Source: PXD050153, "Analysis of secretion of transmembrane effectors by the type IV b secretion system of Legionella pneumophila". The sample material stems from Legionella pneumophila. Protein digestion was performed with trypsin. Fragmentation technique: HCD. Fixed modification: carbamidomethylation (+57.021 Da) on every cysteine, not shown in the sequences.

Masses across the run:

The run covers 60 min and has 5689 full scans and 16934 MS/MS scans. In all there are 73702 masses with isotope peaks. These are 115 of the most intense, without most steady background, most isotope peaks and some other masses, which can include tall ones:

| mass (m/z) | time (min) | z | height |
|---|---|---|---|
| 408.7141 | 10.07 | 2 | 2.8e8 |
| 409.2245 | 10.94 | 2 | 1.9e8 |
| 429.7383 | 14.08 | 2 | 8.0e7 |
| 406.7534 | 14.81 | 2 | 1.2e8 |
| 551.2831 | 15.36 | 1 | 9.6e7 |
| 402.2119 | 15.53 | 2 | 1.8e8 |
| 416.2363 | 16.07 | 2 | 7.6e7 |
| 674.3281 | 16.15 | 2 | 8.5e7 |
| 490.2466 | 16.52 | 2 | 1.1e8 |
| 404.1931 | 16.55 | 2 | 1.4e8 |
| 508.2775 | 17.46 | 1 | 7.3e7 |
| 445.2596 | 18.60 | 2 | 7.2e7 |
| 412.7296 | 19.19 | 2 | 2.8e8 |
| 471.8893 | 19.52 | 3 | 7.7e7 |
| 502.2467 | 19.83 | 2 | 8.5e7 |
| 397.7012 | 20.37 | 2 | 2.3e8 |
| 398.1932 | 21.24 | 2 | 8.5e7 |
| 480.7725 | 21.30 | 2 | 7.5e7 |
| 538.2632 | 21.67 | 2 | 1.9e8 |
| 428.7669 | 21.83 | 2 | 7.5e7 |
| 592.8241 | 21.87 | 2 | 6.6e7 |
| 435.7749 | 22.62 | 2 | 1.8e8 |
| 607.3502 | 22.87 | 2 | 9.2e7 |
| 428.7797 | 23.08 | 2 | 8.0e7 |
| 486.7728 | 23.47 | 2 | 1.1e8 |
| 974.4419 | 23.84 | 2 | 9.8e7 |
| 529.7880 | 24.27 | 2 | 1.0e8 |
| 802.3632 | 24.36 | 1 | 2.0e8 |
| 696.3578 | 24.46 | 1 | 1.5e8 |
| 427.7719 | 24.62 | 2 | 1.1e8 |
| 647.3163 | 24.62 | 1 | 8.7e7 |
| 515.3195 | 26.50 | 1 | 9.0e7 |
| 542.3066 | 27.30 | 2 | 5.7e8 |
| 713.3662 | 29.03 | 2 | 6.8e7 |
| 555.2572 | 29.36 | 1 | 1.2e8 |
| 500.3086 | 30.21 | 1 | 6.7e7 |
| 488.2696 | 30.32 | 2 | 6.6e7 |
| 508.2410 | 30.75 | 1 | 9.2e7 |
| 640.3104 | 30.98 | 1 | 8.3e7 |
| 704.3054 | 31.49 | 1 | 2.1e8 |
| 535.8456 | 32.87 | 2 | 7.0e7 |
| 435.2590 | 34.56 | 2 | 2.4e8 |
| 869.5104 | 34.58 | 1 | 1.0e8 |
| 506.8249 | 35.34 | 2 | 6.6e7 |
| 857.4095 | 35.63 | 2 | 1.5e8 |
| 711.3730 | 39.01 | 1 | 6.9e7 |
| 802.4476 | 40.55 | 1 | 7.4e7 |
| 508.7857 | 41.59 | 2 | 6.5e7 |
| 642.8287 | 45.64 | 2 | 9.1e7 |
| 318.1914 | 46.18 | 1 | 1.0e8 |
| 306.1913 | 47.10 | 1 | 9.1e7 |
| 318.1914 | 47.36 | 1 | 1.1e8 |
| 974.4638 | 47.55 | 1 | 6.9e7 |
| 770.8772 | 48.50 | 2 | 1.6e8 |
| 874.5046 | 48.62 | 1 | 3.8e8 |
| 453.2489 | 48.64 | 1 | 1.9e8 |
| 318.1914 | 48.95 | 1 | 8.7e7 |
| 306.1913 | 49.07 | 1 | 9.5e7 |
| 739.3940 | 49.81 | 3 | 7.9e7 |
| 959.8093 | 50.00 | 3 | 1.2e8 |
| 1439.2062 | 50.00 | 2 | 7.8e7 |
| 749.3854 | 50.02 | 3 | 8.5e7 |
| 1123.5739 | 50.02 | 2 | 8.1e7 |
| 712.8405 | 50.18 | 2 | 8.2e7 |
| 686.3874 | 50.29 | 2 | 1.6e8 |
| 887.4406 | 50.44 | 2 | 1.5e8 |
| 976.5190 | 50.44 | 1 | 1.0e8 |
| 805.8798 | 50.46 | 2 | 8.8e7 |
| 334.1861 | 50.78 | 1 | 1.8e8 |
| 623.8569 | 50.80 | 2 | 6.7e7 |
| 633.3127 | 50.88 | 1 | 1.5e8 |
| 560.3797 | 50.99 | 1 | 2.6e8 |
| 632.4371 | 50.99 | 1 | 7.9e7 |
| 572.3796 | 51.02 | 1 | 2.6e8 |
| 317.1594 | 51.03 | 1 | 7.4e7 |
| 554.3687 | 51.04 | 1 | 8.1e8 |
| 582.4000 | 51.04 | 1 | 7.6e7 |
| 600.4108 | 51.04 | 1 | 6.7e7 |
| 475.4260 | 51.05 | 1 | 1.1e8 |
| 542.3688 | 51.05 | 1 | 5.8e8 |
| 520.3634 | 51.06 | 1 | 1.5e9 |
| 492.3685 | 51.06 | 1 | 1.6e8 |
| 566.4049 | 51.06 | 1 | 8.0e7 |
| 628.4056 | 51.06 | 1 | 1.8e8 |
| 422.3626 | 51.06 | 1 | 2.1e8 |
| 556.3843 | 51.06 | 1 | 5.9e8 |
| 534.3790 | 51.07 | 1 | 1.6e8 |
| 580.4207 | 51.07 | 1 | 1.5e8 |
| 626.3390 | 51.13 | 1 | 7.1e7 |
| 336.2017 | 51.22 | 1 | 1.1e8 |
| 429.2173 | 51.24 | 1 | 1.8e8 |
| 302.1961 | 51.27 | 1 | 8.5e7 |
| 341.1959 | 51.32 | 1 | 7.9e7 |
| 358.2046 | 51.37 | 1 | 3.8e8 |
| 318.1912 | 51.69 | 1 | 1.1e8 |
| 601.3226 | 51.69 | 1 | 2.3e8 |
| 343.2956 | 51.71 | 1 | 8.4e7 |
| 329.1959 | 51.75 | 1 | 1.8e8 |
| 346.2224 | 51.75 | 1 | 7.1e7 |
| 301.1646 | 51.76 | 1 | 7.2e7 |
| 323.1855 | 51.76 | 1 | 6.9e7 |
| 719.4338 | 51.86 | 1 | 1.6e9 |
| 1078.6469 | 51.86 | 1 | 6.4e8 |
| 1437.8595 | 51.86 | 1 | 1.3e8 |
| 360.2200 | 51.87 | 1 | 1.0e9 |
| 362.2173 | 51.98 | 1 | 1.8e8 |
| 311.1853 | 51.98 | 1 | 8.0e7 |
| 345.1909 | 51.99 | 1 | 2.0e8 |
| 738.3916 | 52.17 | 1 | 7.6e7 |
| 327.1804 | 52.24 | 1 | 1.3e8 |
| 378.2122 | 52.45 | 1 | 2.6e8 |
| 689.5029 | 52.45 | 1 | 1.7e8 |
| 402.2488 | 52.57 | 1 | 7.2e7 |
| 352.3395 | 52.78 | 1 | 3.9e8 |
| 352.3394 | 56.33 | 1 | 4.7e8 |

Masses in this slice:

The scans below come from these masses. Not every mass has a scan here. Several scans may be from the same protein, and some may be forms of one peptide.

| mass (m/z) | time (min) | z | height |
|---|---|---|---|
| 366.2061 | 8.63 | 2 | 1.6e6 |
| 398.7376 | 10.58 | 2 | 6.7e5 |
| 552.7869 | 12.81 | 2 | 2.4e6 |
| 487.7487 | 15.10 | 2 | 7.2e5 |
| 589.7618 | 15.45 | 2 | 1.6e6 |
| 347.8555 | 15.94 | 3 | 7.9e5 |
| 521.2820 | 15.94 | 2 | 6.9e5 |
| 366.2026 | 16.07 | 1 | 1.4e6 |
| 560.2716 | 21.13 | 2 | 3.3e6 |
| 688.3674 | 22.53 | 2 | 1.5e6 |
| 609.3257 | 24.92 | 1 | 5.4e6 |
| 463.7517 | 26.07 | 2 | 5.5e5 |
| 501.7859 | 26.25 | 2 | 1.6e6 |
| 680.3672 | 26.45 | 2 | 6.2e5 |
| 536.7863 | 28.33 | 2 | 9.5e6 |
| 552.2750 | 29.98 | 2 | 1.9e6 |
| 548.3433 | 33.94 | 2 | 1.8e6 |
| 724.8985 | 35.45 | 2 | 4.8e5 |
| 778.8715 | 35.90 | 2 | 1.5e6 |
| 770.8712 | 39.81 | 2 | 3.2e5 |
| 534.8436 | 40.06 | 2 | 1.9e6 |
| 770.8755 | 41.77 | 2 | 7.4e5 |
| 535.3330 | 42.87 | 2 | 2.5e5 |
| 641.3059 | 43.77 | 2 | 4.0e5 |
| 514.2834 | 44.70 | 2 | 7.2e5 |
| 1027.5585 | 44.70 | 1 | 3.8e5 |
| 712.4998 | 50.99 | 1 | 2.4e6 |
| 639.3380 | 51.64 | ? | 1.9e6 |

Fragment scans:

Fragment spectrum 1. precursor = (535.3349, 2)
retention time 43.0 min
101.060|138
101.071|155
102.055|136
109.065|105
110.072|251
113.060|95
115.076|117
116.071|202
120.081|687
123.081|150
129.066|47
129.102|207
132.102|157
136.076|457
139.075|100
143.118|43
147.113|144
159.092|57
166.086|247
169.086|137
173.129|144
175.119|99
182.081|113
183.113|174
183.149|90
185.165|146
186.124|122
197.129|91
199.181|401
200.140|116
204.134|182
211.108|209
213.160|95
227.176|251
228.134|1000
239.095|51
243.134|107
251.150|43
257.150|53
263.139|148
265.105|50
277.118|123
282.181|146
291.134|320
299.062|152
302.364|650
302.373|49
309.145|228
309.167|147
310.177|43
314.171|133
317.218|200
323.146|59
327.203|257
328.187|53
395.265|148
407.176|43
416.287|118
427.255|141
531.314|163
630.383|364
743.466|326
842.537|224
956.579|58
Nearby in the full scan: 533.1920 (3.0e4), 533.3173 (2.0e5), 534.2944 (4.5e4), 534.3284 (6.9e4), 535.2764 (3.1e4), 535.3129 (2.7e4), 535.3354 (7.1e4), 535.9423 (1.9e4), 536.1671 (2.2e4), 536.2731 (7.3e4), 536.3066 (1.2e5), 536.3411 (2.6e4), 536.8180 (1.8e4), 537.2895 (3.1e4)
Ion assignments: y1 +K 147.11, y2 +G 204.13, y3 +L 317.22, y4 +V 416.29, y5 +N[+0.9840] 531.31, y6 +V 630.38, y7 +L 743.47, y8 +V 842.54, y9 +N 956.58, b2 +LN 228.13, b3 +V 327.20, y1-H2O 129.10, y2-H2O 186.12, b2-NH3 211.11, b3-NH3 310.18, a2 200.14, int(VN[+0.9840]V) 314.17, int(LVN[+0.9840]) 328.19, int(VLVN[+0.9840]) 427.26
Top hit: LNVLVN[+0.9840]VLGK (99%)

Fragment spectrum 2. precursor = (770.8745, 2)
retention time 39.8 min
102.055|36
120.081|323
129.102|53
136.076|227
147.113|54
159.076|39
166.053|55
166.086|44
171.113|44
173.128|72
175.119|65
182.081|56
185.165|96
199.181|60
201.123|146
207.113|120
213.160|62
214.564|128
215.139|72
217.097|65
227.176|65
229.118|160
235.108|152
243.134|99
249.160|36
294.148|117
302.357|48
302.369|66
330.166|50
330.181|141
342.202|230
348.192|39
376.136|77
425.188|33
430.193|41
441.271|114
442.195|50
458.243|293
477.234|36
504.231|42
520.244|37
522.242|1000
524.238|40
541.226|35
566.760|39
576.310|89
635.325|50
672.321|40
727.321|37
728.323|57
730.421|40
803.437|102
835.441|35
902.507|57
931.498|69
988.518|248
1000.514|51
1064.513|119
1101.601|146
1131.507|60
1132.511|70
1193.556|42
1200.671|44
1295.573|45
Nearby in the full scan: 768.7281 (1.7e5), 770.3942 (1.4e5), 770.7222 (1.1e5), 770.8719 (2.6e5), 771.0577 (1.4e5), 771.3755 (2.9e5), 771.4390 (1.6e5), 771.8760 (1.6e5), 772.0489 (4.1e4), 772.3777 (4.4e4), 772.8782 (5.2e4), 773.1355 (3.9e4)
Ion assignments: y1 +K 147.11, y2 +M[+15.9949] 294.15, y3 +M 425.19, y4 +P 522.24, y5 +I 635.33, y7 +SL 835.44, y10 +GGD 1064.51, y11 +E 1193.56, b2 +FS 235.11, b3 +L 348.19, b4 +E 477.23, y1-H2O 129.10, y4-CH4SO 458.24, y4-H2O 504.23, y10-CH4SO 1000.51, b2-H2O 217.10, b3-H2O 330.18, a2 207.11, int(SLE) 330.17, int(PMM[+15.9949]) 376.14, imm(E) 102.06, imm(F) 120.08
Top hit: FSLEGGDSLIPMM[+15.9949]K (95%)

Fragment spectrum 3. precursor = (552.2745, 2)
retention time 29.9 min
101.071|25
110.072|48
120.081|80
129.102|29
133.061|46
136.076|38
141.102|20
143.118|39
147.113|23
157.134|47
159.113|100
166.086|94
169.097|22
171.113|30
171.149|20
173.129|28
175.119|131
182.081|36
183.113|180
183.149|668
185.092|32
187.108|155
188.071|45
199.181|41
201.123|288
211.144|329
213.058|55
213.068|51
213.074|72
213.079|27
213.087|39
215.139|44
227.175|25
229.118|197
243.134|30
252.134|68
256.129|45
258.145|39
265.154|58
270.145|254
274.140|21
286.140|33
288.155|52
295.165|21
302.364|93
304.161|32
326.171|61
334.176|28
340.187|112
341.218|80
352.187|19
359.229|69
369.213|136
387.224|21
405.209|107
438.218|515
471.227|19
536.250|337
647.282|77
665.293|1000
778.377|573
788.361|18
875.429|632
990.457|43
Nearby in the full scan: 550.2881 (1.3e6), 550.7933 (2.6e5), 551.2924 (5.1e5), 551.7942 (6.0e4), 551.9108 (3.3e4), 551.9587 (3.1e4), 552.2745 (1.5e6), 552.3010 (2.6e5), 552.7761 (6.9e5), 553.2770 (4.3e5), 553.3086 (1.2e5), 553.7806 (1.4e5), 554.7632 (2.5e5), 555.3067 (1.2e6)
Ion assignments: y1 +R 175.12, y2 +E 304.16, y3 +T 405.21, y4 +M 536.25, y5 +E 665.29, y6 +L 778.38, y7 +P 875.43, y7(2+) 438.22, y8 +D 990.46, b2 +LD 229.12, b3 +P 326.17, y5-H2O 647.28, a2 201.12, int(PL-CO) 183.15, int(DP-CO) 185.09, int(PL) 211.14, int(DP) 213.09, int(LE-CO) 215.14, int(LE) 243.13, int(PLE) 340.19, int(PLEM) 471.23
Top hit: LDPLEMTER (99%)

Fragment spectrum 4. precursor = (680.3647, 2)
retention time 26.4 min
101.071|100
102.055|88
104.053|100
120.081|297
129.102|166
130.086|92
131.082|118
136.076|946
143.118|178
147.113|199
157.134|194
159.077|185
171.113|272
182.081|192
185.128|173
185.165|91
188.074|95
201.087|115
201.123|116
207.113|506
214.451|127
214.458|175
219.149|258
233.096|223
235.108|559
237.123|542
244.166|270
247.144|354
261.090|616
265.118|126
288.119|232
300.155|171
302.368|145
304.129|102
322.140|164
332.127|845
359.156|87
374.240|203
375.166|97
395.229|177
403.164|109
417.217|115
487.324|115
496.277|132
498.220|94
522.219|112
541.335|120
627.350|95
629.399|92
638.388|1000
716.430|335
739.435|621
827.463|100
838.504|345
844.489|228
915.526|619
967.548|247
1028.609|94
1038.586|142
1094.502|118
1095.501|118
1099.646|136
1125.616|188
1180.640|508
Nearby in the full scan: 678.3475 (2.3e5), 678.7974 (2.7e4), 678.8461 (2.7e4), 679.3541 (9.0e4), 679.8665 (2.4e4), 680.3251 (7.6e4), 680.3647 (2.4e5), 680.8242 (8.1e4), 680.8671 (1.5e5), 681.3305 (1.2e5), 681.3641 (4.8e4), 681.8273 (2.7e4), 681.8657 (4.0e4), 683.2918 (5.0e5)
Ion assignments: y1 +K 147.11, y4 +GAV 374.24, y5 +I 487.32, y7 +AA 629.40, y8 +S 716.43, y9 +Q 844.49, y10 +A 915.53, y11 +I 1028.61, y12 +A 1099.65, b2 +ME 261.09, b3 +A 332.13, y1-H2O 129.10, y1-NH3 130.09, y6-NH3 541.34, y9-NH3 827.46, a2 233.10, a3 304.13, imm(Q) 101.07, imm(E) 102.06, imm(M) 104.05
Top hit: MEAIAQSAAIGAVK (90%)

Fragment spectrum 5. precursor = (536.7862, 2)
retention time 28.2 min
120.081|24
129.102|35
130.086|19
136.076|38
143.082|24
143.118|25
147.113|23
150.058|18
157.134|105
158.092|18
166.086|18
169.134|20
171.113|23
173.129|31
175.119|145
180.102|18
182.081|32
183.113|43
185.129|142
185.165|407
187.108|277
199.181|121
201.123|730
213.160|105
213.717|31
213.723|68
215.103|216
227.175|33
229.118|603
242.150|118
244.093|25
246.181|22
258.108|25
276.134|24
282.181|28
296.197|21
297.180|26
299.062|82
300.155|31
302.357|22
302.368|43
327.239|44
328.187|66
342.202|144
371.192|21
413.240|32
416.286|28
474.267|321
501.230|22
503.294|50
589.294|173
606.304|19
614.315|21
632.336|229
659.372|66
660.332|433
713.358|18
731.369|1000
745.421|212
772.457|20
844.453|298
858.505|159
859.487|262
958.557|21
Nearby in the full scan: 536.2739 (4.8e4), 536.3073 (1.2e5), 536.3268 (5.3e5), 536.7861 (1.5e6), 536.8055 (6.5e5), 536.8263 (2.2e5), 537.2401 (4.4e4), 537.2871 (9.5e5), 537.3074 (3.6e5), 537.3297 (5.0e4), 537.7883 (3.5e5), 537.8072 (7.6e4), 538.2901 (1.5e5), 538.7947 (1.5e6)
Ion assignments: y1 +R 175.12, y4 +GLE 474.27, y5 +D 589.29, y6 +A 660.33, y7 +A 731.37, y8 +I 844.45, b2 +DL 229.12, b3 +I 342.20, b4 +A 413.24, y1-NH3 158.09, y7-H2O 713.36, a2 201.12, int(AA) 143.08, int(GL-CO) 143.12, int(IA-CO) 157.13, int(GL) 171.11, int(IA) 185.13, int(LI-CO) 199.18, int(LI) 227.18, int(ADG) 244.09, int(AAD) 258.11, int(GLE) 300.16, int(IAAD) 371.19
Top hit: DLIAADGLER (99%)

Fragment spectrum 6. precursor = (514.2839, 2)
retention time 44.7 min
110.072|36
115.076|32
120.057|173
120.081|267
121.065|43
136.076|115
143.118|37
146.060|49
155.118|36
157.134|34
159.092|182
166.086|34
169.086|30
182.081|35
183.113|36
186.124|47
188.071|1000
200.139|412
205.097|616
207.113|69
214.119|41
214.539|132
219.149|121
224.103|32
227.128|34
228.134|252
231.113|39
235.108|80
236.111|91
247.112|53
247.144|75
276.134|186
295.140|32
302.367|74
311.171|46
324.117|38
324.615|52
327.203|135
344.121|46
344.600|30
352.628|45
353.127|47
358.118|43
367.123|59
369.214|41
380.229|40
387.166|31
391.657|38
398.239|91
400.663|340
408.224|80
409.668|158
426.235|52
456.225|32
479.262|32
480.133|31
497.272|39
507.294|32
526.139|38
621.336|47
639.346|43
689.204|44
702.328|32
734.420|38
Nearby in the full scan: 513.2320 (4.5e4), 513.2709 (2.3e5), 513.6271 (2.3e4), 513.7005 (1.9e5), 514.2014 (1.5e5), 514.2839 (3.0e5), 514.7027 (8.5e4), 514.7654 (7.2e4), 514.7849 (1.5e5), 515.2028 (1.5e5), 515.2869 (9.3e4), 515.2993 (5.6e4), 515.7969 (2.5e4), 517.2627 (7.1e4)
Ion assignments: y1 +W 205.10, y2 +A 276.13, b2 +NI 228.13, b3 +V 327.20, b4 +A 398.24, b7 +GPS 639.35, b4-H2O 380.23, b7-H2O 621.34, b8-H2O 734.42, a2 200.14, int(PSLA) 369.21, imm(W) 159.09
Top hit: NIVAGPSLAW (99%)

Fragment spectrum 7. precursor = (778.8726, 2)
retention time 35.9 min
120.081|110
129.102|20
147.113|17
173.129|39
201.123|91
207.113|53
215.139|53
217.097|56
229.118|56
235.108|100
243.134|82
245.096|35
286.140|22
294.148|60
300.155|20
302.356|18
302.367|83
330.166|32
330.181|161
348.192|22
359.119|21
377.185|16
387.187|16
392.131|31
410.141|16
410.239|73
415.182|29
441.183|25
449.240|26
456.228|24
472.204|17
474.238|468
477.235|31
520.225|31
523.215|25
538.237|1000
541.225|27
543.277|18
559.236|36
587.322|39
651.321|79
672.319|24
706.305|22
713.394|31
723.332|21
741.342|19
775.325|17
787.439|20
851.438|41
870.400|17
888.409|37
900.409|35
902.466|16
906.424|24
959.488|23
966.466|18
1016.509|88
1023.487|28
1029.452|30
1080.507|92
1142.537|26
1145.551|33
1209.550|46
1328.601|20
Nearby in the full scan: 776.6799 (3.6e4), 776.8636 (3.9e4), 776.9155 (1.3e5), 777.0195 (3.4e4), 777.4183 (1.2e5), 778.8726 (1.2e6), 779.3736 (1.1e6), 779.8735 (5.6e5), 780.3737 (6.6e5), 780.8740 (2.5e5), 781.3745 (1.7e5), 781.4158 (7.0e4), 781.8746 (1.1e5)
Compared with scan 2, this peptide measures about 16.00 Da heavier. Shared peaks include that scan's b2, b3, b4, y1 and y2. Moved by the same mass: that scan's y3 to 441.18, y4 to 538.24, y5 to 651.32, y7 to 851.44, y10 to 1080.51.
Ion assignments: y1 +K 147.11, y2 +M[+15.9949] 294.15, y3 +M[+15.9949] 441.18, y4 +P 538.24, y5 +I 651.32, y7 +SL 851.44, y8 +D 966.47, y9 +G 1023.49, y10 +G 1080.51, y11 +E 1209.55, b2 +FS 235.11, b3 +L 348.19, b4 +E 477.24, b7 +GGD 706.31, b9 +SL 906.42, y1-H2O 129.10, y3-CH4SO 377.19, y4-CH4SO 474.24, y4-H2O 520.23, y5-CH4SO 587.32, y7-CH4SO 787.44, y8-CH4SO 902.47, y9-CH4SO 959.49, y10-CH4SO 1016.51, y11-CH4SO 1145.55, b2-H2O 217.10, b3-H2O 330.18, b8-H2O 775.33, b9-H2O 888.41, a2 207.11, a4 449.24, int(SL-CO) 173.13, int(SL) 201.12, int(LE-CO) 215.14, int(LE) 243.13, int(PM[+15.9949]) 245.10, int(LEG) 300.16, int(SLE) 330.17, int(EGGD) 359.12, int(SLEG) 387.19, int(PM[+15.9949]M[+15.9949]) 392.13, imm(F) 120.08
Top hit: FSLEGGDSLIPM[+15.9949]M[+15.9949]K (99%)

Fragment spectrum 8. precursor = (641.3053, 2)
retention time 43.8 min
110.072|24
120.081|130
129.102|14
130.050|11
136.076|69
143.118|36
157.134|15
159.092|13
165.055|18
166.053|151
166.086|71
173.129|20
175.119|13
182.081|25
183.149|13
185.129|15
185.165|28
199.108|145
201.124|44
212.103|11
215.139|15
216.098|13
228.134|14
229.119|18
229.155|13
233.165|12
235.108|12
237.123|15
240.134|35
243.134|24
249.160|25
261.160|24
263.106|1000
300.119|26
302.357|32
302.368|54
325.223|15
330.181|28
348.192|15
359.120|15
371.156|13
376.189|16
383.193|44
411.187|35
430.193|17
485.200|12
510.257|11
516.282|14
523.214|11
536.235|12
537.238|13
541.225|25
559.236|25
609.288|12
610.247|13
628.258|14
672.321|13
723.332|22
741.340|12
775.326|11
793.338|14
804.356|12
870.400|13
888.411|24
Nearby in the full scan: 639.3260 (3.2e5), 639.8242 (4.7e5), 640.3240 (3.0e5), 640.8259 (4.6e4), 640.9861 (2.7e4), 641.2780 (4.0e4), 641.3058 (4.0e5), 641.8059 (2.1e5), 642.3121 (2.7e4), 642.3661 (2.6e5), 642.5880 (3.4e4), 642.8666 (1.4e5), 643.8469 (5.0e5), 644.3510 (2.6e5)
Against scan 2, the neutral mass is about 259.14 Da lighter. Recurring here: scan 2's b2 and b3. Moved by the same mass: scan 2's y3 to 166.05 (y1 here), y4 to 263.11 (y2 here), y5 to 376.19 (y3 here).
Ion assignments: y1 +M[+15.9949] 166.05, y2 +P 263.11, y3 +I 376.19, b2 +FS 235.11, b3 +L 348.19, b8 793.34, y2-CH4SO 199.11, b3-H2O 330.18, b8-H2O 775.33, b9-H2O 888.41, int(SL-CO) 173.13, int(SL) 201.12, int(LE-CO) 215.14, int(LE) 243.13, int(EGGD) 359.12, imm(F) 120.08
Top hit: FSLEGGDSLIPM[+15.9949] (99%)

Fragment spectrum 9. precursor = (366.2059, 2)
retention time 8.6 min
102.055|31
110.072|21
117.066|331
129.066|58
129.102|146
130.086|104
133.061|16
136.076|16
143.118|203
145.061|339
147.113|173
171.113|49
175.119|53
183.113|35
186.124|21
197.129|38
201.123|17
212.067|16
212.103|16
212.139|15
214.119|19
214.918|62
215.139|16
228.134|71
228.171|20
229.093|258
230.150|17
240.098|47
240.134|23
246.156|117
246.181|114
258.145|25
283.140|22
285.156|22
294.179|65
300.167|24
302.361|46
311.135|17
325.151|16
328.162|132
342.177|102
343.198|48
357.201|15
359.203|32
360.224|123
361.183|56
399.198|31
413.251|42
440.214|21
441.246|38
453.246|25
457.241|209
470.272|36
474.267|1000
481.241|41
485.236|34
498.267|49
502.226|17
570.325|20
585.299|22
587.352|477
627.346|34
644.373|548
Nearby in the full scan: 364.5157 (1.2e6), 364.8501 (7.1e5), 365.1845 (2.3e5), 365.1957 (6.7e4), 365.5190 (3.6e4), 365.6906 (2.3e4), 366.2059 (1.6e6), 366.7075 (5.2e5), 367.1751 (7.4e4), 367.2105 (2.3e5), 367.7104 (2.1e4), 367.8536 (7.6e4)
Ion assignments: y1 +K 147.11, y2 +V 246.18, y3 +N 360.22, y4 +N 474.27, y5 +I 587.35, y5(2+) 294.18, y6 +G 644.37, b2 +SG 145.06, b3 +I 258.15, b6 +NNV 585.30, y1-H2O 129.10, y1-NH3 130.09, y2-H2O 228.17, y3-NH3 343.20, y4-NH3 457.24, y5-NH3 570.33, y6-NH3 627.35, b3-H2O 240.13, a2 117.07, a3 230.15, parent-H2O(2+) 357.20, int(GI-CO) 143.12, int(GI) 171.11, int(NV-CO) 186.12, int(NV) 214.12, int(IN) 228.13, int(NN) 229.09, int(GIN) 285.16, int(NNV) 328.16, int(INN) 342.18, int(GINN) 399.20, int(INNV) 441.25
Top hit: SGINNVK (99%)

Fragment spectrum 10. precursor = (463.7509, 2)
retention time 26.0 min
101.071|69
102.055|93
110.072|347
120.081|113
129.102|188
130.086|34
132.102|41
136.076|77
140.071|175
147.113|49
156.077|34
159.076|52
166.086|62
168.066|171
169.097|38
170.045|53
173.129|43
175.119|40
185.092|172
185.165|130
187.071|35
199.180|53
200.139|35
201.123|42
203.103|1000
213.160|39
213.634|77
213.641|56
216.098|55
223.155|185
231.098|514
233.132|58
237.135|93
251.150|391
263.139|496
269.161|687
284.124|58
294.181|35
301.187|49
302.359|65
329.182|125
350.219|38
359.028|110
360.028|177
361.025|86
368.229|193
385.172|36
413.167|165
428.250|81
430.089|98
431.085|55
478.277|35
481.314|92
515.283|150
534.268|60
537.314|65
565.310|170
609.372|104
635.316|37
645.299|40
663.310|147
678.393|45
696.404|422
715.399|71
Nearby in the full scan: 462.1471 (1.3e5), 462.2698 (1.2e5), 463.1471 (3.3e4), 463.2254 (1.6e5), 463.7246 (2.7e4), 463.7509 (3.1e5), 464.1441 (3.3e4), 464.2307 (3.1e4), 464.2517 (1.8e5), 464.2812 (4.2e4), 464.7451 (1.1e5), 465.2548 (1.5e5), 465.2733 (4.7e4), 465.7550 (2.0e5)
Ion assignments: y1 +L 132.10, y2 +H 269.16, y3 +V 368.23, y4 +I 481.31, y6 +GA 609.37, y7 +S 696.40, b2 +TE 231.10, y2-H2O 251.15, y3-H2O 350.22, y7-H2O 678.39, a2 203.10, int(IV-CO) 185.17, int(IV) 213.16, int(SGA) 216.10, int(VH) 237.14, int(SGAI) 329.18, imm(E) 102.06, imm(H) 110.07
Top hit: TESGAIVHL (99%)

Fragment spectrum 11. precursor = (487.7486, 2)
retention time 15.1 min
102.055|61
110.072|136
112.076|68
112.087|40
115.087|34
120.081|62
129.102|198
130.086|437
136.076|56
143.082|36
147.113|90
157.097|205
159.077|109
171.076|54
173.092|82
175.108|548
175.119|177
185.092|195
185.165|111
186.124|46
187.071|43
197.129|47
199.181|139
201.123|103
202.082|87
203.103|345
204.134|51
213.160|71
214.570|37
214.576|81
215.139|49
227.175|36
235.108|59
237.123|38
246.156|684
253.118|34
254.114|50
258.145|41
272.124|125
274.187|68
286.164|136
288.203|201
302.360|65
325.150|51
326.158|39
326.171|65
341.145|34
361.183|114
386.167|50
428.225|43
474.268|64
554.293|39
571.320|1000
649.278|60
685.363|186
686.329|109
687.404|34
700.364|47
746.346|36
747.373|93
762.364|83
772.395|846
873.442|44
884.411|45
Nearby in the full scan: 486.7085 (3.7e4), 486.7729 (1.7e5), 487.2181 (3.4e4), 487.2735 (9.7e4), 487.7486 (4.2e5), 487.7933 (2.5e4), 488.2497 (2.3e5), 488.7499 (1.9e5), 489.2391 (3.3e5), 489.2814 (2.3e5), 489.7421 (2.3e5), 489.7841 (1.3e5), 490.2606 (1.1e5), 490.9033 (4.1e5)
Ion assignments: y1 +R 175.12, y2 +A 246.16, y3 +D 361.18, y4 +L 474.27, y5 +P 571.32, y5(2+) 286.16, y6 +N 685.36, y7 +S 772.40, y8 +T 873.44, b2 +TT 203.10, y5-NH3 554.29, b2-H2O 185.09, b3-H2O 272.12, b4-H2O 386.17, a2 175.11, int(DA-CO) 159.08, int(DA) 187.07, int(SN) 202.08, int(PLD) 326.17, imm(R-NH3) 112.09
Top hit: TTSNPLDAR (99%)

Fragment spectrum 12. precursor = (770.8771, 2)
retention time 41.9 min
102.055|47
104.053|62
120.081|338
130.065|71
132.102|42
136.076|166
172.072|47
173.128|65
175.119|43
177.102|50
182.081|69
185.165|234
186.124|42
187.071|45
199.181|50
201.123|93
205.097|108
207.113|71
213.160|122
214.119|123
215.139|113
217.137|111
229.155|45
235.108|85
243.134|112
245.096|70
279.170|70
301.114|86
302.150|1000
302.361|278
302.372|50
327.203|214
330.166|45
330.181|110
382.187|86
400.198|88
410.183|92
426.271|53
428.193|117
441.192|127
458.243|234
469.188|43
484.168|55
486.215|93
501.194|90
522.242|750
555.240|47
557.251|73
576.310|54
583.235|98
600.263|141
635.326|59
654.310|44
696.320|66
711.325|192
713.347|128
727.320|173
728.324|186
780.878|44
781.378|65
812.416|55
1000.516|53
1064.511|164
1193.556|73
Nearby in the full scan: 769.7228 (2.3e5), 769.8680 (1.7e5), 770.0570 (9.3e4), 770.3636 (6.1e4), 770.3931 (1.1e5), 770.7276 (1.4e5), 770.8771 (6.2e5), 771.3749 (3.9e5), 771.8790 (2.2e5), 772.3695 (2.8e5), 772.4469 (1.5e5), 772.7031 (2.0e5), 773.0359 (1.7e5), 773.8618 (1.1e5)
Ion assignments: y4 522.24, y5 +I 635.33, y10 1064.51, y11 +E 1193.56, b2 +FS 235.11, y4-CH4SO 458.24, y10-CH4SO 1000.52, b3-H2O 330.18, a2 207.11, int(SLE) 330.17, imm(E) 102.06, imm(M) 104.05, imm(F) 120.08
Top hit: FSLEGGDSLIPMM[+15.9949]K (45%) or FSLEGGDSLIPM[+15.9949]MK (45%)
Positional isomers that this scan does not fully resolve.

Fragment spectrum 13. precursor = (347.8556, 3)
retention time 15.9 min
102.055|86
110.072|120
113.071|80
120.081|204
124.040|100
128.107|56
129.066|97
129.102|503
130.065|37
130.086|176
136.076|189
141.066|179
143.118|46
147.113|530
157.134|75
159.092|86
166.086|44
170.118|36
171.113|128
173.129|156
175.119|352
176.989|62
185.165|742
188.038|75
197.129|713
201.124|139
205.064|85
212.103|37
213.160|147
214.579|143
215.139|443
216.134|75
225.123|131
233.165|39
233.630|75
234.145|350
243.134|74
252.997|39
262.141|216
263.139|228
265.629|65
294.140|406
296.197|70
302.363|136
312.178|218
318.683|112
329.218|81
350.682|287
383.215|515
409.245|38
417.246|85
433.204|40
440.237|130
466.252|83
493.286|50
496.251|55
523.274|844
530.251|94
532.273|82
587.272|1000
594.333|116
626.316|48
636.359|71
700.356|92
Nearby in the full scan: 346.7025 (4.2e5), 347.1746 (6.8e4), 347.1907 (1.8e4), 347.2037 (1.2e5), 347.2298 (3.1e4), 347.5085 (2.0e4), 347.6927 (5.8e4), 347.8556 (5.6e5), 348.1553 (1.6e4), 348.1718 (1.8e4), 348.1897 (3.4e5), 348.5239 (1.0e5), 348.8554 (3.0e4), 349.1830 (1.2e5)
Ion assignments: y1 +R 175.12, y2 +H 312.18, y3 +A 383.22, y4 +M[+15.9949] 530.25, y4(2+) 265.63, y5 +G 587.27, y5(2+) 294.14, y6 +I 700.36, y6(2+) 350.68, b2 +EL 243.13, y4-CH4SO 466.25, y4-CH4SO(2+) 233.63, y5-CH4SO 523.27, y5-CH4SO(2+) 262.14, y6-CH4SO 636.36, y6-CH4SO(2+) 318.68, b2-H2O 225.12, a1 102.06, a2 215.14, imm(H) 110.07
Top hit: ELVIGM[+15.9949]AHR (99%)

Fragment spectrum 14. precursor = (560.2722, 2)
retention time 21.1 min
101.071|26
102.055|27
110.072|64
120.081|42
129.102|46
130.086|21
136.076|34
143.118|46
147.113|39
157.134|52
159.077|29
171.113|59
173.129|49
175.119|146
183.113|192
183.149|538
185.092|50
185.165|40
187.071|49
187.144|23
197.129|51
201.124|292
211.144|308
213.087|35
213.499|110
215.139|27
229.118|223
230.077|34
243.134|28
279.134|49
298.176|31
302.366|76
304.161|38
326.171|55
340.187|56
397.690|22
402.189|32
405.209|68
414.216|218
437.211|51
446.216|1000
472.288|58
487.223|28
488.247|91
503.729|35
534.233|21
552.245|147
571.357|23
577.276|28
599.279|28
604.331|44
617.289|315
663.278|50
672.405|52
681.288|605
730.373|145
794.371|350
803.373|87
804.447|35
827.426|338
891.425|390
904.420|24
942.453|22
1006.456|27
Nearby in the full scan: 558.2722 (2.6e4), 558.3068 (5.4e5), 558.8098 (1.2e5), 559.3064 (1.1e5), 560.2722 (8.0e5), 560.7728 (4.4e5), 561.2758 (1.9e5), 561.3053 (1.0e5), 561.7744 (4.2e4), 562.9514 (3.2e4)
Compared with scan 3, the neutral mass is about 16.00 Da heavier. The peaks in common include that scan's b2, b3, y1, y2 and y3. Moved by the same mass, divided by the ion's charge: scan 3's y4 to 552.25, y5 to 681.29, y6 to 794.37, y7 to 891.43, y7(2+) to 446.22.
Ion assignments: y1 +R 175.12, y2 +E 304.16, y3 +T 405.21, y4 +M[+15.9949] 552.25, y5 +E 681.29, y6 +L 794.37, y6(2+) 397.69, y7 +P 891.43, y7(2+) 446.22, y8 +D 1006.46, y8(2+) 503.73, b2 +LD 229.12, b3 +P 326.17, y4-CH4SO 488.25, y4-H2O 534.23, y5-CH4SO 617.29, y5-H2O 663.28, y6-CH4SO 730.37, y7-CH4SO 827.43, y7-CH4SO(2+) 414.22, y7-H2O(2+) 437.21, y8-CH4SO 942.45, a2 201.12, a3 298.18, int(PL-CO) 183.15, int(DP-CO) 185.09, int(PL) 211.14, int(DP) 213.09, int(LE-CO) 215.14, int(LE) 243.13, int(PLE) 340.19, int(PLEM[+15.9949]) 487.22, imm(E) 102.06
Top hit: LDPLEM[+15.9949]TER (99%)

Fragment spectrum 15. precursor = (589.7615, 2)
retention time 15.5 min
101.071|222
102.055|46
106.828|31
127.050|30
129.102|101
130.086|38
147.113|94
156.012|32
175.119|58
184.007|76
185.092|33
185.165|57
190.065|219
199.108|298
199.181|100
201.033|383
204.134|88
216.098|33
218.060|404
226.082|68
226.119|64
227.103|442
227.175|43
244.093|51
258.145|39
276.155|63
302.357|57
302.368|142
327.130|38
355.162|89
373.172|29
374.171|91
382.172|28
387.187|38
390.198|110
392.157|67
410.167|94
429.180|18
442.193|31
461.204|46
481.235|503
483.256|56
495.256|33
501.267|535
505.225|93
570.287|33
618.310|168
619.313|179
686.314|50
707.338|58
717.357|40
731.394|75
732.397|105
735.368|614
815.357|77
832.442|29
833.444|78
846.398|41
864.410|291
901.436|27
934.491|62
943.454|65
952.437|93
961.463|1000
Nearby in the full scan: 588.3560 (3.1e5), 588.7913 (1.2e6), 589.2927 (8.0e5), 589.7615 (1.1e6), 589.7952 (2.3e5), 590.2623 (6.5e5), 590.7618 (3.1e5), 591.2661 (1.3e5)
Ion assignments: y1 +K 147.11, y2 +E 276.16, y4 +PQ 501.27, y6 +FS 735.37, y7 +E 864.41, y8 +P 961.46, y8(2+) 481.24, b2 +GC 218.06, y1-H2O 129.10, y1-NH3 130.09, y2-H2O 258.15, y3-NH3 387.19, y4-H2O 483.26, y5-H2O 570.29, y6-H2O 717.36, y7-H2O 846.40, y8-H2O 943.45, a2 190.07, int(SP) 185.09, int(PE-CO) 199.11, int(PQ) 226.12, int(PE) 227.10, int(PQE) 355.16, int(PEF) 374.17, int(SPQE) 442.19, int(PEFS) 461.20, int(PEFSPQ) 686.31, imm(Q) 101.07, imm(E) 102.06
Top hit: GCPEFSPQEK (99%)

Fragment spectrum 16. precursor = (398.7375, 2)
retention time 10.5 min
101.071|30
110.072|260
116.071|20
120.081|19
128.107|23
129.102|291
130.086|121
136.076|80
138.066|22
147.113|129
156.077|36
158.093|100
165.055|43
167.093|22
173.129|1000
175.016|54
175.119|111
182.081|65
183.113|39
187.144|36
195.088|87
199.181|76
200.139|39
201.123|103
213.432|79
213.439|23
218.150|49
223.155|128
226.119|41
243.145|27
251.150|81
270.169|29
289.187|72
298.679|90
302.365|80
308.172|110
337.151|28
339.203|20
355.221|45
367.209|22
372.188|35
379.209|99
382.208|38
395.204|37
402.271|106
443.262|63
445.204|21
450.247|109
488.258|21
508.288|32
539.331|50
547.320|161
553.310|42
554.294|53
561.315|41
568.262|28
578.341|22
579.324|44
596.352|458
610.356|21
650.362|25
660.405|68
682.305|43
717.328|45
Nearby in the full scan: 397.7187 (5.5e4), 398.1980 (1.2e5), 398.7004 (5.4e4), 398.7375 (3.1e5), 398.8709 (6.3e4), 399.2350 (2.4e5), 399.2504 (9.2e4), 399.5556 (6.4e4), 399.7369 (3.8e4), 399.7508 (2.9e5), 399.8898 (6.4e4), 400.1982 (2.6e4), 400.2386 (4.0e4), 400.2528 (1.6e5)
Ion assignments: y1 +K 147.11, y2 +A 218.15, y3 +A 289.19, y4 +L 402.27, y5 +H 539.33, y5(2+) 270.17, y6 +G 596.35, y6(2+) 298.68, y7(2+) +L 355.22, b2 +SL 201.12, b4 +GH 395.20, b5 +L 508.29, b6 +A 579.32, b7 +A 650.36, y1-H2O 129.10, y1-NH3 130.09, y2-H2O 200.14, b2-H2O 183.11, b6-H2O 561.32, a2 173.13, a4 367.21, int(GH-CO) 167.09, int(GH) 195.09, int(HL-CO) 223.16, int(HL) 251.15, int(LGH) 308.17, int(GHLA) 379.21, imm(H) 110.07
Top hit: SLGHLAAK (99%)

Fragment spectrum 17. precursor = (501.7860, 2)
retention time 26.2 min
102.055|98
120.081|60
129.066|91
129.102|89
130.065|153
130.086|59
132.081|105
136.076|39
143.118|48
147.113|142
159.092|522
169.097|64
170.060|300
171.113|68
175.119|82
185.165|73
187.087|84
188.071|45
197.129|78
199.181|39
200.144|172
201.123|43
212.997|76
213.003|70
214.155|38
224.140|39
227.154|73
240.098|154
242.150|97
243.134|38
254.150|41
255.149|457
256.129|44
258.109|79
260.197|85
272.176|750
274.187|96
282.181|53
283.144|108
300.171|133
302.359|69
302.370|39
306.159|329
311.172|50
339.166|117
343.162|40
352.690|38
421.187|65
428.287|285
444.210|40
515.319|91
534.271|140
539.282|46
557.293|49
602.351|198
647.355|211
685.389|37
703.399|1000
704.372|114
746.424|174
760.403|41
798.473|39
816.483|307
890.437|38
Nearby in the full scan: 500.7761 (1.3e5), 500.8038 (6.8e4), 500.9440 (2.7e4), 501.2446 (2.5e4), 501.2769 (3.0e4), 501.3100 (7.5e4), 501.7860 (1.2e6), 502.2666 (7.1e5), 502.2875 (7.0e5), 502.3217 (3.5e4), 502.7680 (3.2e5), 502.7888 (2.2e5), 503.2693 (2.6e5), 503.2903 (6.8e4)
Ion assignments: y1 +K 147.11, y2 +I 260.20, y4 +PA 428.29, y5 +S 515.32, y6 +S 602.35, y7 +T 703.40, y8 +L 816.48, b2 +WL 300.17, y1-H2O 129.10, y1-NH3 130.09, y7-H2O 685.39, y8-H2O 798.47, a2 272.18, int(PA) 169.10, int(SPA) 256.13, int(PAI) 282.18, int(SSPA) 343.16, imm(W) 159.09
Top hit: WLTSSPAIK (99%)

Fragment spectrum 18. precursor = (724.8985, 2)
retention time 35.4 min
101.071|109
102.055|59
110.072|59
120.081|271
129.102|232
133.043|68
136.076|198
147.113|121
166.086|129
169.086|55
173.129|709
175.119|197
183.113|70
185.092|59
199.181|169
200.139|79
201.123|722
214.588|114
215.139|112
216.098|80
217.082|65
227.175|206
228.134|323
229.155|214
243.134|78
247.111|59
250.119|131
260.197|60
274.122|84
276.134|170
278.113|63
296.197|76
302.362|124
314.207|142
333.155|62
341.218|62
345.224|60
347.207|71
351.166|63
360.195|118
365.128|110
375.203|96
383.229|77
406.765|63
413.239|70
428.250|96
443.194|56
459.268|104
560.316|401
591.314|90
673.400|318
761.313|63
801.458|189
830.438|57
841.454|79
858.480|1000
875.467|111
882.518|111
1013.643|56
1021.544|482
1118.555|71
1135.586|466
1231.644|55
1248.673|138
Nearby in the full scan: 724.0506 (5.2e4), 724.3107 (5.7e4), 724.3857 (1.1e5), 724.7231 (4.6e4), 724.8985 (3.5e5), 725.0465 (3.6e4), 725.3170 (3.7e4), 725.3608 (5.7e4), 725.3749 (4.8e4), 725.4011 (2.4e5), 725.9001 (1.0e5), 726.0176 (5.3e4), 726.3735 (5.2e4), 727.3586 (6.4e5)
Ion assignments: y1 +R 175.12, y3 +AV 345.22, y4 +N 459.27, y5 +T 560.32, y6 +I 673.40, y7 +Q 801.46, y8 +G 858.48, y9 +Y 1021.54, y10 +N 1135.59, y11 +L 1248.67, b2 +SL 201.12, b3 +L 314.21, b4 +N 428.25, b5 +Y 591.31, y8-NH3 841.45, y10-NH3 1118.56, y11-NH3 1231.64, b2-H2O 183.11, b3-H2O 296.20, a2 173.13, int(LL-CO) 199.18, int(LN-CO) 200.14, int(IT) 215.14, int(TN) 216.10, int(LL) 227.18, int(LN) 228.13, int(NY-CO) 250.12, int(NY) 278.11, int(LLN) 341.22, imm(Q) 101.07, imm(Y) 136.08
Top hit: SLLNYGQITNAVR (99%)

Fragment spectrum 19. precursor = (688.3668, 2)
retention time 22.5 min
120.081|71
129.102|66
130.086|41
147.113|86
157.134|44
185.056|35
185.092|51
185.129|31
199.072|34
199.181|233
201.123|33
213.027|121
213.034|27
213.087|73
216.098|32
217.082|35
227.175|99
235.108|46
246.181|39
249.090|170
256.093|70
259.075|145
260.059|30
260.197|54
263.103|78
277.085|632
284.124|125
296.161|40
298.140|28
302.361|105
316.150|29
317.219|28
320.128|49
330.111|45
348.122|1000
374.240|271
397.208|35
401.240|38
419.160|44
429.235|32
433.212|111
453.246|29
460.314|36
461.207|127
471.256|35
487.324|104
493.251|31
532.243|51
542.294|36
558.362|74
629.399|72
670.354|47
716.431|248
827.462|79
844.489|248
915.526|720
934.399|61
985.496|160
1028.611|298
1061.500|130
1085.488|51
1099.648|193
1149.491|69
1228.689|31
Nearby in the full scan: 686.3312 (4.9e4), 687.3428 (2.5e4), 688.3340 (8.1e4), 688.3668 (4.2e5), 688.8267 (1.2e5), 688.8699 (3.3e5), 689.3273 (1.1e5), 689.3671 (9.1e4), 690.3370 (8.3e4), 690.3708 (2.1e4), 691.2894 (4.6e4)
Against scan 4, this peptide measures about 16.00 Da heavier. Shared peaks include scan 4's y4, y5, y7, y8, y9, y10, y11 and y12. Shifted by that mass: scan 4's b3 to 348.12.
Ion assignments: y1 +K 147.11, y2 +V 246.18, y3 +A 317.22, y4 +G 374.24, y5 +I 487.32, y6 +A 558.36, y7 +A 629.40, y8 +S 716.43, y9 +Q 844.49, y10 +A 915.53, y11 +I 1028.61, y12 +A 1099.65, y13 +E 1228.69, b2 +M[+15.9949]E 277.09, b3 +A 348.12, b4 +I 461.21, b5 +A 532.24, y1-H2O 129.10, y1-NH3 130.09, y9-NH3 827.46, b2-CH4SO 213.09, b2-H2O 259.08, b3-CH4SO 284.12, b3-H2O 330.11, b4-CH4SO 397.21, a2 249.09, a3 320.13, a4 433.21, int(AI-CO) 157.13, int(AI) 185.13, int(QS) 216.10
Top hit: M[+15.9949]EAIAQSAAIGAVK (99%)

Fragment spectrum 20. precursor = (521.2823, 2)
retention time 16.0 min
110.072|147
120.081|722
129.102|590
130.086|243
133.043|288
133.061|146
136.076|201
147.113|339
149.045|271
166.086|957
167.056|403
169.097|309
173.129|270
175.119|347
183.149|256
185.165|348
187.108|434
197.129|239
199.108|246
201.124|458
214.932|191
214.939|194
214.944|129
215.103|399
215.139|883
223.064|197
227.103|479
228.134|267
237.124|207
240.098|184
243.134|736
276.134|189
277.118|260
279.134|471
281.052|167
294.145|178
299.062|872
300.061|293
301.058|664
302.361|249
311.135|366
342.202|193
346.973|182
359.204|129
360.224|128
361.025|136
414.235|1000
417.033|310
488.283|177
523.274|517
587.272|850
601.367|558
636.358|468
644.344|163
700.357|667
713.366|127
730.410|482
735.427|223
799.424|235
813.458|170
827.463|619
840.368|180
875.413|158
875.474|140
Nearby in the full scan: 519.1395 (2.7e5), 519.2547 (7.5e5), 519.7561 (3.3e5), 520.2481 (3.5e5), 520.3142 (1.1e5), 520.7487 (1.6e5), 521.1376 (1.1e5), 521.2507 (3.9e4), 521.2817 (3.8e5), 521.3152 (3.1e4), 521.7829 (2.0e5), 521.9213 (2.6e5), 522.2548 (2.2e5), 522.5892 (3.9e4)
The same neutral mass as scan 13, at another charge and at about the same time. Recurring here: that scan's b2, y1, y5 and y6.
Ion assignments: y1 +R 175.12, y5 587.27, y6 +I 700.36, y7 +V 799.42, b2 +EL 243.13, b3 +V 342.20, y5-CH4SO 523.27, y6-CH4SO 636.36, y7-CH4SO 735.43, a2 215.14, imm(H) 110.07
Top hit: ELVIGM[+15.9949]AHR (65%) or anything else (35%)

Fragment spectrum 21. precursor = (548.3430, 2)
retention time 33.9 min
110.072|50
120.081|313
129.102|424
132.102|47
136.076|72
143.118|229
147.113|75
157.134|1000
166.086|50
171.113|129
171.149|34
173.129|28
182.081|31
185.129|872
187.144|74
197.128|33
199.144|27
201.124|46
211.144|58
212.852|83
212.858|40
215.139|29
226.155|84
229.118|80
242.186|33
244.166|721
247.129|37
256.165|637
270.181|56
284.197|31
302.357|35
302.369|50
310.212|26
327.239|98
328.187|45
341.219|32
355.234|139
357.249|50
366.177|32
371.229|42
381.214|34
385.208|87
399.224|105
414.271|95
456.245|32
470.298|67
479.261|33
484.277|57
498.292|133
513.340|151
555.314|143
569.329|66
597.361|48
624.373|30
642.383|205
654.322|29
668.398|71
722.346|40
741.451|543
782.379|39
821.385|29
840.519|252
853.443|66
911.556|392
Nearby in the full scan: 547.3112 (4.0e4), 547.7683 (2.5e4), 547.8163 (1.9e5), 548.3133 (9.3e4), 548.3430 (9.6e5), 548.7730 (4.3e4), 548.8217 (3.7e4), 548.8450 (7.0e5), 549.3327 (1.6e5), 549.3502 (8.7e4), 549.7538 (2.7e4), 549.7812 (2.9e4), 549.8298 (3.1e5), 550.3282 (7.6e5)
Ion assignments: y1 +K 147.11, y2 +P 244.17, y3 +I 357.25, y4 +G 414.27, y5 +V 513.34, y6 +E 642.38, y7 +V 741.45, y7(2+) 371.23, y8 +V 840.52, y9 +A 911.56, b2 +AL 185.13, b3 +A 256.17, b4 +V 355.23, y1-H2O 129.10, y2-H2O 226.16, y6-H2O 624.37, a2 157.13, a4 327.24, int(AV-CO) 143.12, int(AV) 171.11, int(VV-CO) 171.15, int(VV) 199.14, int(VE-CO) 201.12, int(IP) 211.14, int(VE) 229.12, int(AVV) 270.18, int(LAV) 284.20, int(VVE) 328.19, int(VEVG) 385.21, int(AVVE) 399.22
Top hit: ALAVVEVGIPK (99%)

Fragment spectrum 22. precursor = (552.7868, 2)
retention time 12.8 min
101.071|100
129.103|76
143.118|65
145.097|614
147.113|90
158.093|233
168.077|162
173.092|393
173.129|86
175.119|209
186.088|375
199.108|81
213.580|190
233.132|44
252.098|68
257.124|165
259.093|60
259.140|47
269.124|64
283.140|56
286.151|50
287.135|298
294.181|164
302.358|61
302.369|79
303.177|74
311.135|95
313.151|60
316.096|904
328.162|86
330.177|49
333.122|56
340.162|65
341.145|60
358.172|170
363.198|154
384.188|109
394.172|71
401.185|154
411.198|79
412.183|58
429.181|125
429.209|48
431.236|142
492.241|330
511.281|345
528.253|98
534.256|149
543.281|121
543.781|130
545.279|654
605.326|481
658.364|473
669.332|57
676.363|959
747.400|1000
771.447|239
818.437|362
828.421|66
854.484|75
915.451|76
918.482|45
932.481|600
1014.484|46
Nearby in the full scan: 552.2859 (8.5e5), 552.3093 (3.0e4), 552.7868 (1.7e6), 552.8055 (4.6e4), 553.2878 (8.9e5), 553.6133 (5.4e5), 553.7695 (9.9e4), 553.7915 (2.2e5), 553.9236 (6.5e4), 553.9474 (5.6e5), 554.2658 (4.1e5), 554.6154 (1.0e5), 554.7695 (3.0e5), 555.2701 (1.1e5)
Ion assignments: y1 +R 175.12, y3 +ST 363.20, y4 +E 492.24, y5 +I 605.33, y6 +A 676.36, y7 +A 747.40, y8 +A 818.44, y9 +N 932.48, b2 +TA 173.09, b3 +N 287.14, b4 +A 358.17, b5 +A 429.21, y1-NH3 158.09, y9-NH3 915.45, b3-H2O 269.12, b4-H2O 340.16, b4-NH3 341.15, b5-H2O 411.20, b5-NH3 412.18, a2 145.10, a3 259.14, a4 330.18, parent-H2O(2+) 543.78, int(AN) 186.09, int(ANA) 257.12, int(ANAA) 328.16
Top hit: TANAAAIESTR (99%)

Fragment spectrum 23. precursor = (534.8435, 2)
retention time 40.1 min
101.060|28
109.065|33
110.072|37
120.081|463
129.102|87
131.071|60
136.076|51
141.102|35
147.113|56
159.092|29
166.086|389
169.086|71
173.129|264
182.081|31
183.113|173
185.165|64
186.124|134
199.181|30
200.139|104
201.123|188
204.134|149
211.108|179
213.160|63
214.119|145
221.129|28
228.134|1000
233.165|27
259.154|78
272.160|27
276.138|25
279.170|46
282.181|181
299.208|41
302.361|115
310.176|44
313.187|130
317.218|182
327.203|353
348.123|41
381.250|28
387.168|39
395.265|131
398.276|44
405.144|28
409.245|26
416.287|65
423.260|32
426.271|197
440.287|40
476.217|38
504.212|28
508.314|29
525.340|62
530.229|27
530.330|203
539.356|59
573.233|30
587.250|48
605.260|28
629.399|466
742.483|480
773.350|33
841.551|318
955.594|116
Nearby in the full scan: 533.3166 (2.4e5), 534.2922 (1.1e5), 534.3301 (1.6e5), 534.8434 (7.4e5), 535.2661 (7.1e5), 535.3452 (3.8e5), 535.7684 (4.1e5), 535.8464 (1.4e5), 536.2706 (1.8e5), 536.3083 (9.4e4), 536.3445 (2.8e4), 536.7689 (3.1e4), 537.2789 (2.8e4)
Against scan 1, the neutral mass is about 0.98 Da lighter. The peaks in common include that scan's b2, b3, y1, y2, y3 and y4. Shifted by that mass: scan 1's y5 to 530.33, y6 to 629.40, y7 to 742.48, y8 to 841.55, y9 to 955.59.
Ion assignments: y1 +K 147.11, y2 +G 204.13, y3 +L 317.22, y4 +V 416.29, y5 +N 530.33, y6 +V 629.40, y7 +L 742.48, y8 +V 841.55, y9 +N 955.59, b2 +LN 228.13, b3 +V 327.20, b4 +L 440.29, b5 +V 539.36, y1-H2O 129.10, y2-H2O 186.12, y4-H2O 398.28, b2-NH3 211.11, b3-NH3 310.18, b4-NH3 423.26, a2 200.14, a3 299.21, int(VL-CO) 185.17, int(VL) 213.16, int(NV) 214.12, int(VNV) 313.19, int(NVLV) 426.27
Top hit: LNVLVNVLGK (99%)

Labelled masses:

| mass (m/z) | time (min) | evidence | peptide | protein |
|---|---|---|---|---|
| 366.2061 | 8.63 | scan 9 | SGINNVK | 2-oxoglutarate dehydrogenase E1 component (A0AAN5PGQ1) |
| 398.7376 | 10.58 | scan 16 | SLGHLAAK | 2-oxoglutarate dehydrogenase E1 component (A0AAN5PGQ1) |
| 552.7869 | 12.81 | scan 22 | TANAAAIESTR | lprN |
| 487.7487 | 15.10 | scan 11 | TTSNPLDAR | 2-oxoglutarate dehydrogenase E1 component (A0AAN5PGQ1) |
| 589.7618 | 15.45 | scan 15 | GCPEFSPQEK | 2-oxoglutarate dehydrogenase E1 component (A0AAN5PGQ1) |
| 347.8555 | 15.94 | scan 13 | ELVIGM[+15.9949]AHR | 2-oxoglutarate dehydrogenase E1 component (A0AAN5PGQ1) |
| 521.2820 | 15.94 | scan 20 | ELVIGM[+15.9949]AHR (uncertain) | 2-oxoglutarate dehydrogenase E1 component (A0AAN5PGQ1), if the peptide is right |
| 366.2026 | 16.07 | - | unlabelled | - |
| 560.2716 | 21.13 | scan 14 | LDPLEM[+15.9949]TER | 2-oxoglutarate dehydrogenase E1 component (A0AAN5PGQ1) |
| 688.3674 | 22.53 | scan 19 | M[+15.9949]EAIAQSAAIGAVK | lprN |
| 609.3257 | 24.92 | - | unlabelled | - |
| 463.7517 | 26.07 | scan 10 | TESGAIVHL | 2-oxoglutarate dehydrogenase E1 component (A0AAN5PGQ1) |
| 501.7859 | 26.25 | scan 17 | WLTSSPAIK | lprN |
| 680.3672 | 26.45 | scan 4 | MEAIAQSAAIGAVK | lprN |
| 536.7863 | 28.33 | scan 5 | DLIAADGLER | 2-oxoglutarate dehydrogenase E1 component (A0AAN5PGQ1) |
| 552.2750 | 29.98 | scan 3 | LDPLEMTER | 2-oxoglutarate dehydrogenase E1 component (A0AAN5PGQ1) |
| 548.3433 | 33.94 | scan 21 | ALAVVEVGIPK | lprN |
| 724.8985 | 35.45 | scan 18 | SLLNYGQITNAVR | lprN |
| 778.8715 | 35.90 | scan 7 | FSLEGGDSLIPM[+15.9949]M[+15.9949]K | 2-oxoglutarate dehydrogenase E1 component (A0AAN5PGQ1) |
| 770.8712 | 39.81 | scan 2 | FSLEGGDSLIPMM[+15.9949]K | 2-oxoglutarate dehydrogenase E1 component (A0AAN5PGQ1) |
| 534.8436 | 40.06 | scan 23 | LNVLVNVLGK | 2-oxoglutarate dehydrogenase E1 component (A0AAN5PGQ1) |
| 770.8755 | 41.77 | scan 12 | FSLEGGDSLIPMM[+15.9949]K (site uncertain) | 2-oxoglutarate dehydrogenase E1 component (A0AAN5PGQ1) |
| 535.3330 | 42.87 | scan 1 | LNVLVN[+0.9840]VLGK | 2-oxoglutarate dehydrogenase E1 component (A0AAN5PGQ1) |
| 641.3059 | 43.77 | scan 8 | FSLEGGDSLIPM[+15.9949] | 2-oxoglutarate dehydrogenase E1 component (A0AAN5PGQ1) |
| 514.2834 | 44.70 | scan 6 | NIVAGPSLAW | lprN |
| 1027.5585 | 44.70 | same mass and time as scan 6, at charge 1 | NIVAGPSLAW | lprN |
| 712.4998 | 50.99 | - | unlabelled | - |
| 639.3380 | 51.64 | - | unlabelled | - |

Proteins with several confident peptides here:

- Scans 1, 2, 3, 5, 7, 8, 9, 10, 11, 12, 13, 14, 15, 16 and 23: 11 peptides of 2-oxoglutarate dehydrogenase E1 component (JBJ86_08275, A0AAN5PGQ1). These scans cover residues 106-122, 197-206, 212-221, 233-246, 252-267, 270-279, 312-320 and 402-410 of its 944 residues. Scan 20 may belong here too.
- Scans 4, 6, 17, 18, 19, 21 and 22: 6 peptides of Efflux transporter outer membrane subunit (lprN, Q8RNR2). These scans cover residues 36-44, 271-281, 295-308, 343-365 and 408-418 of its 520 residues.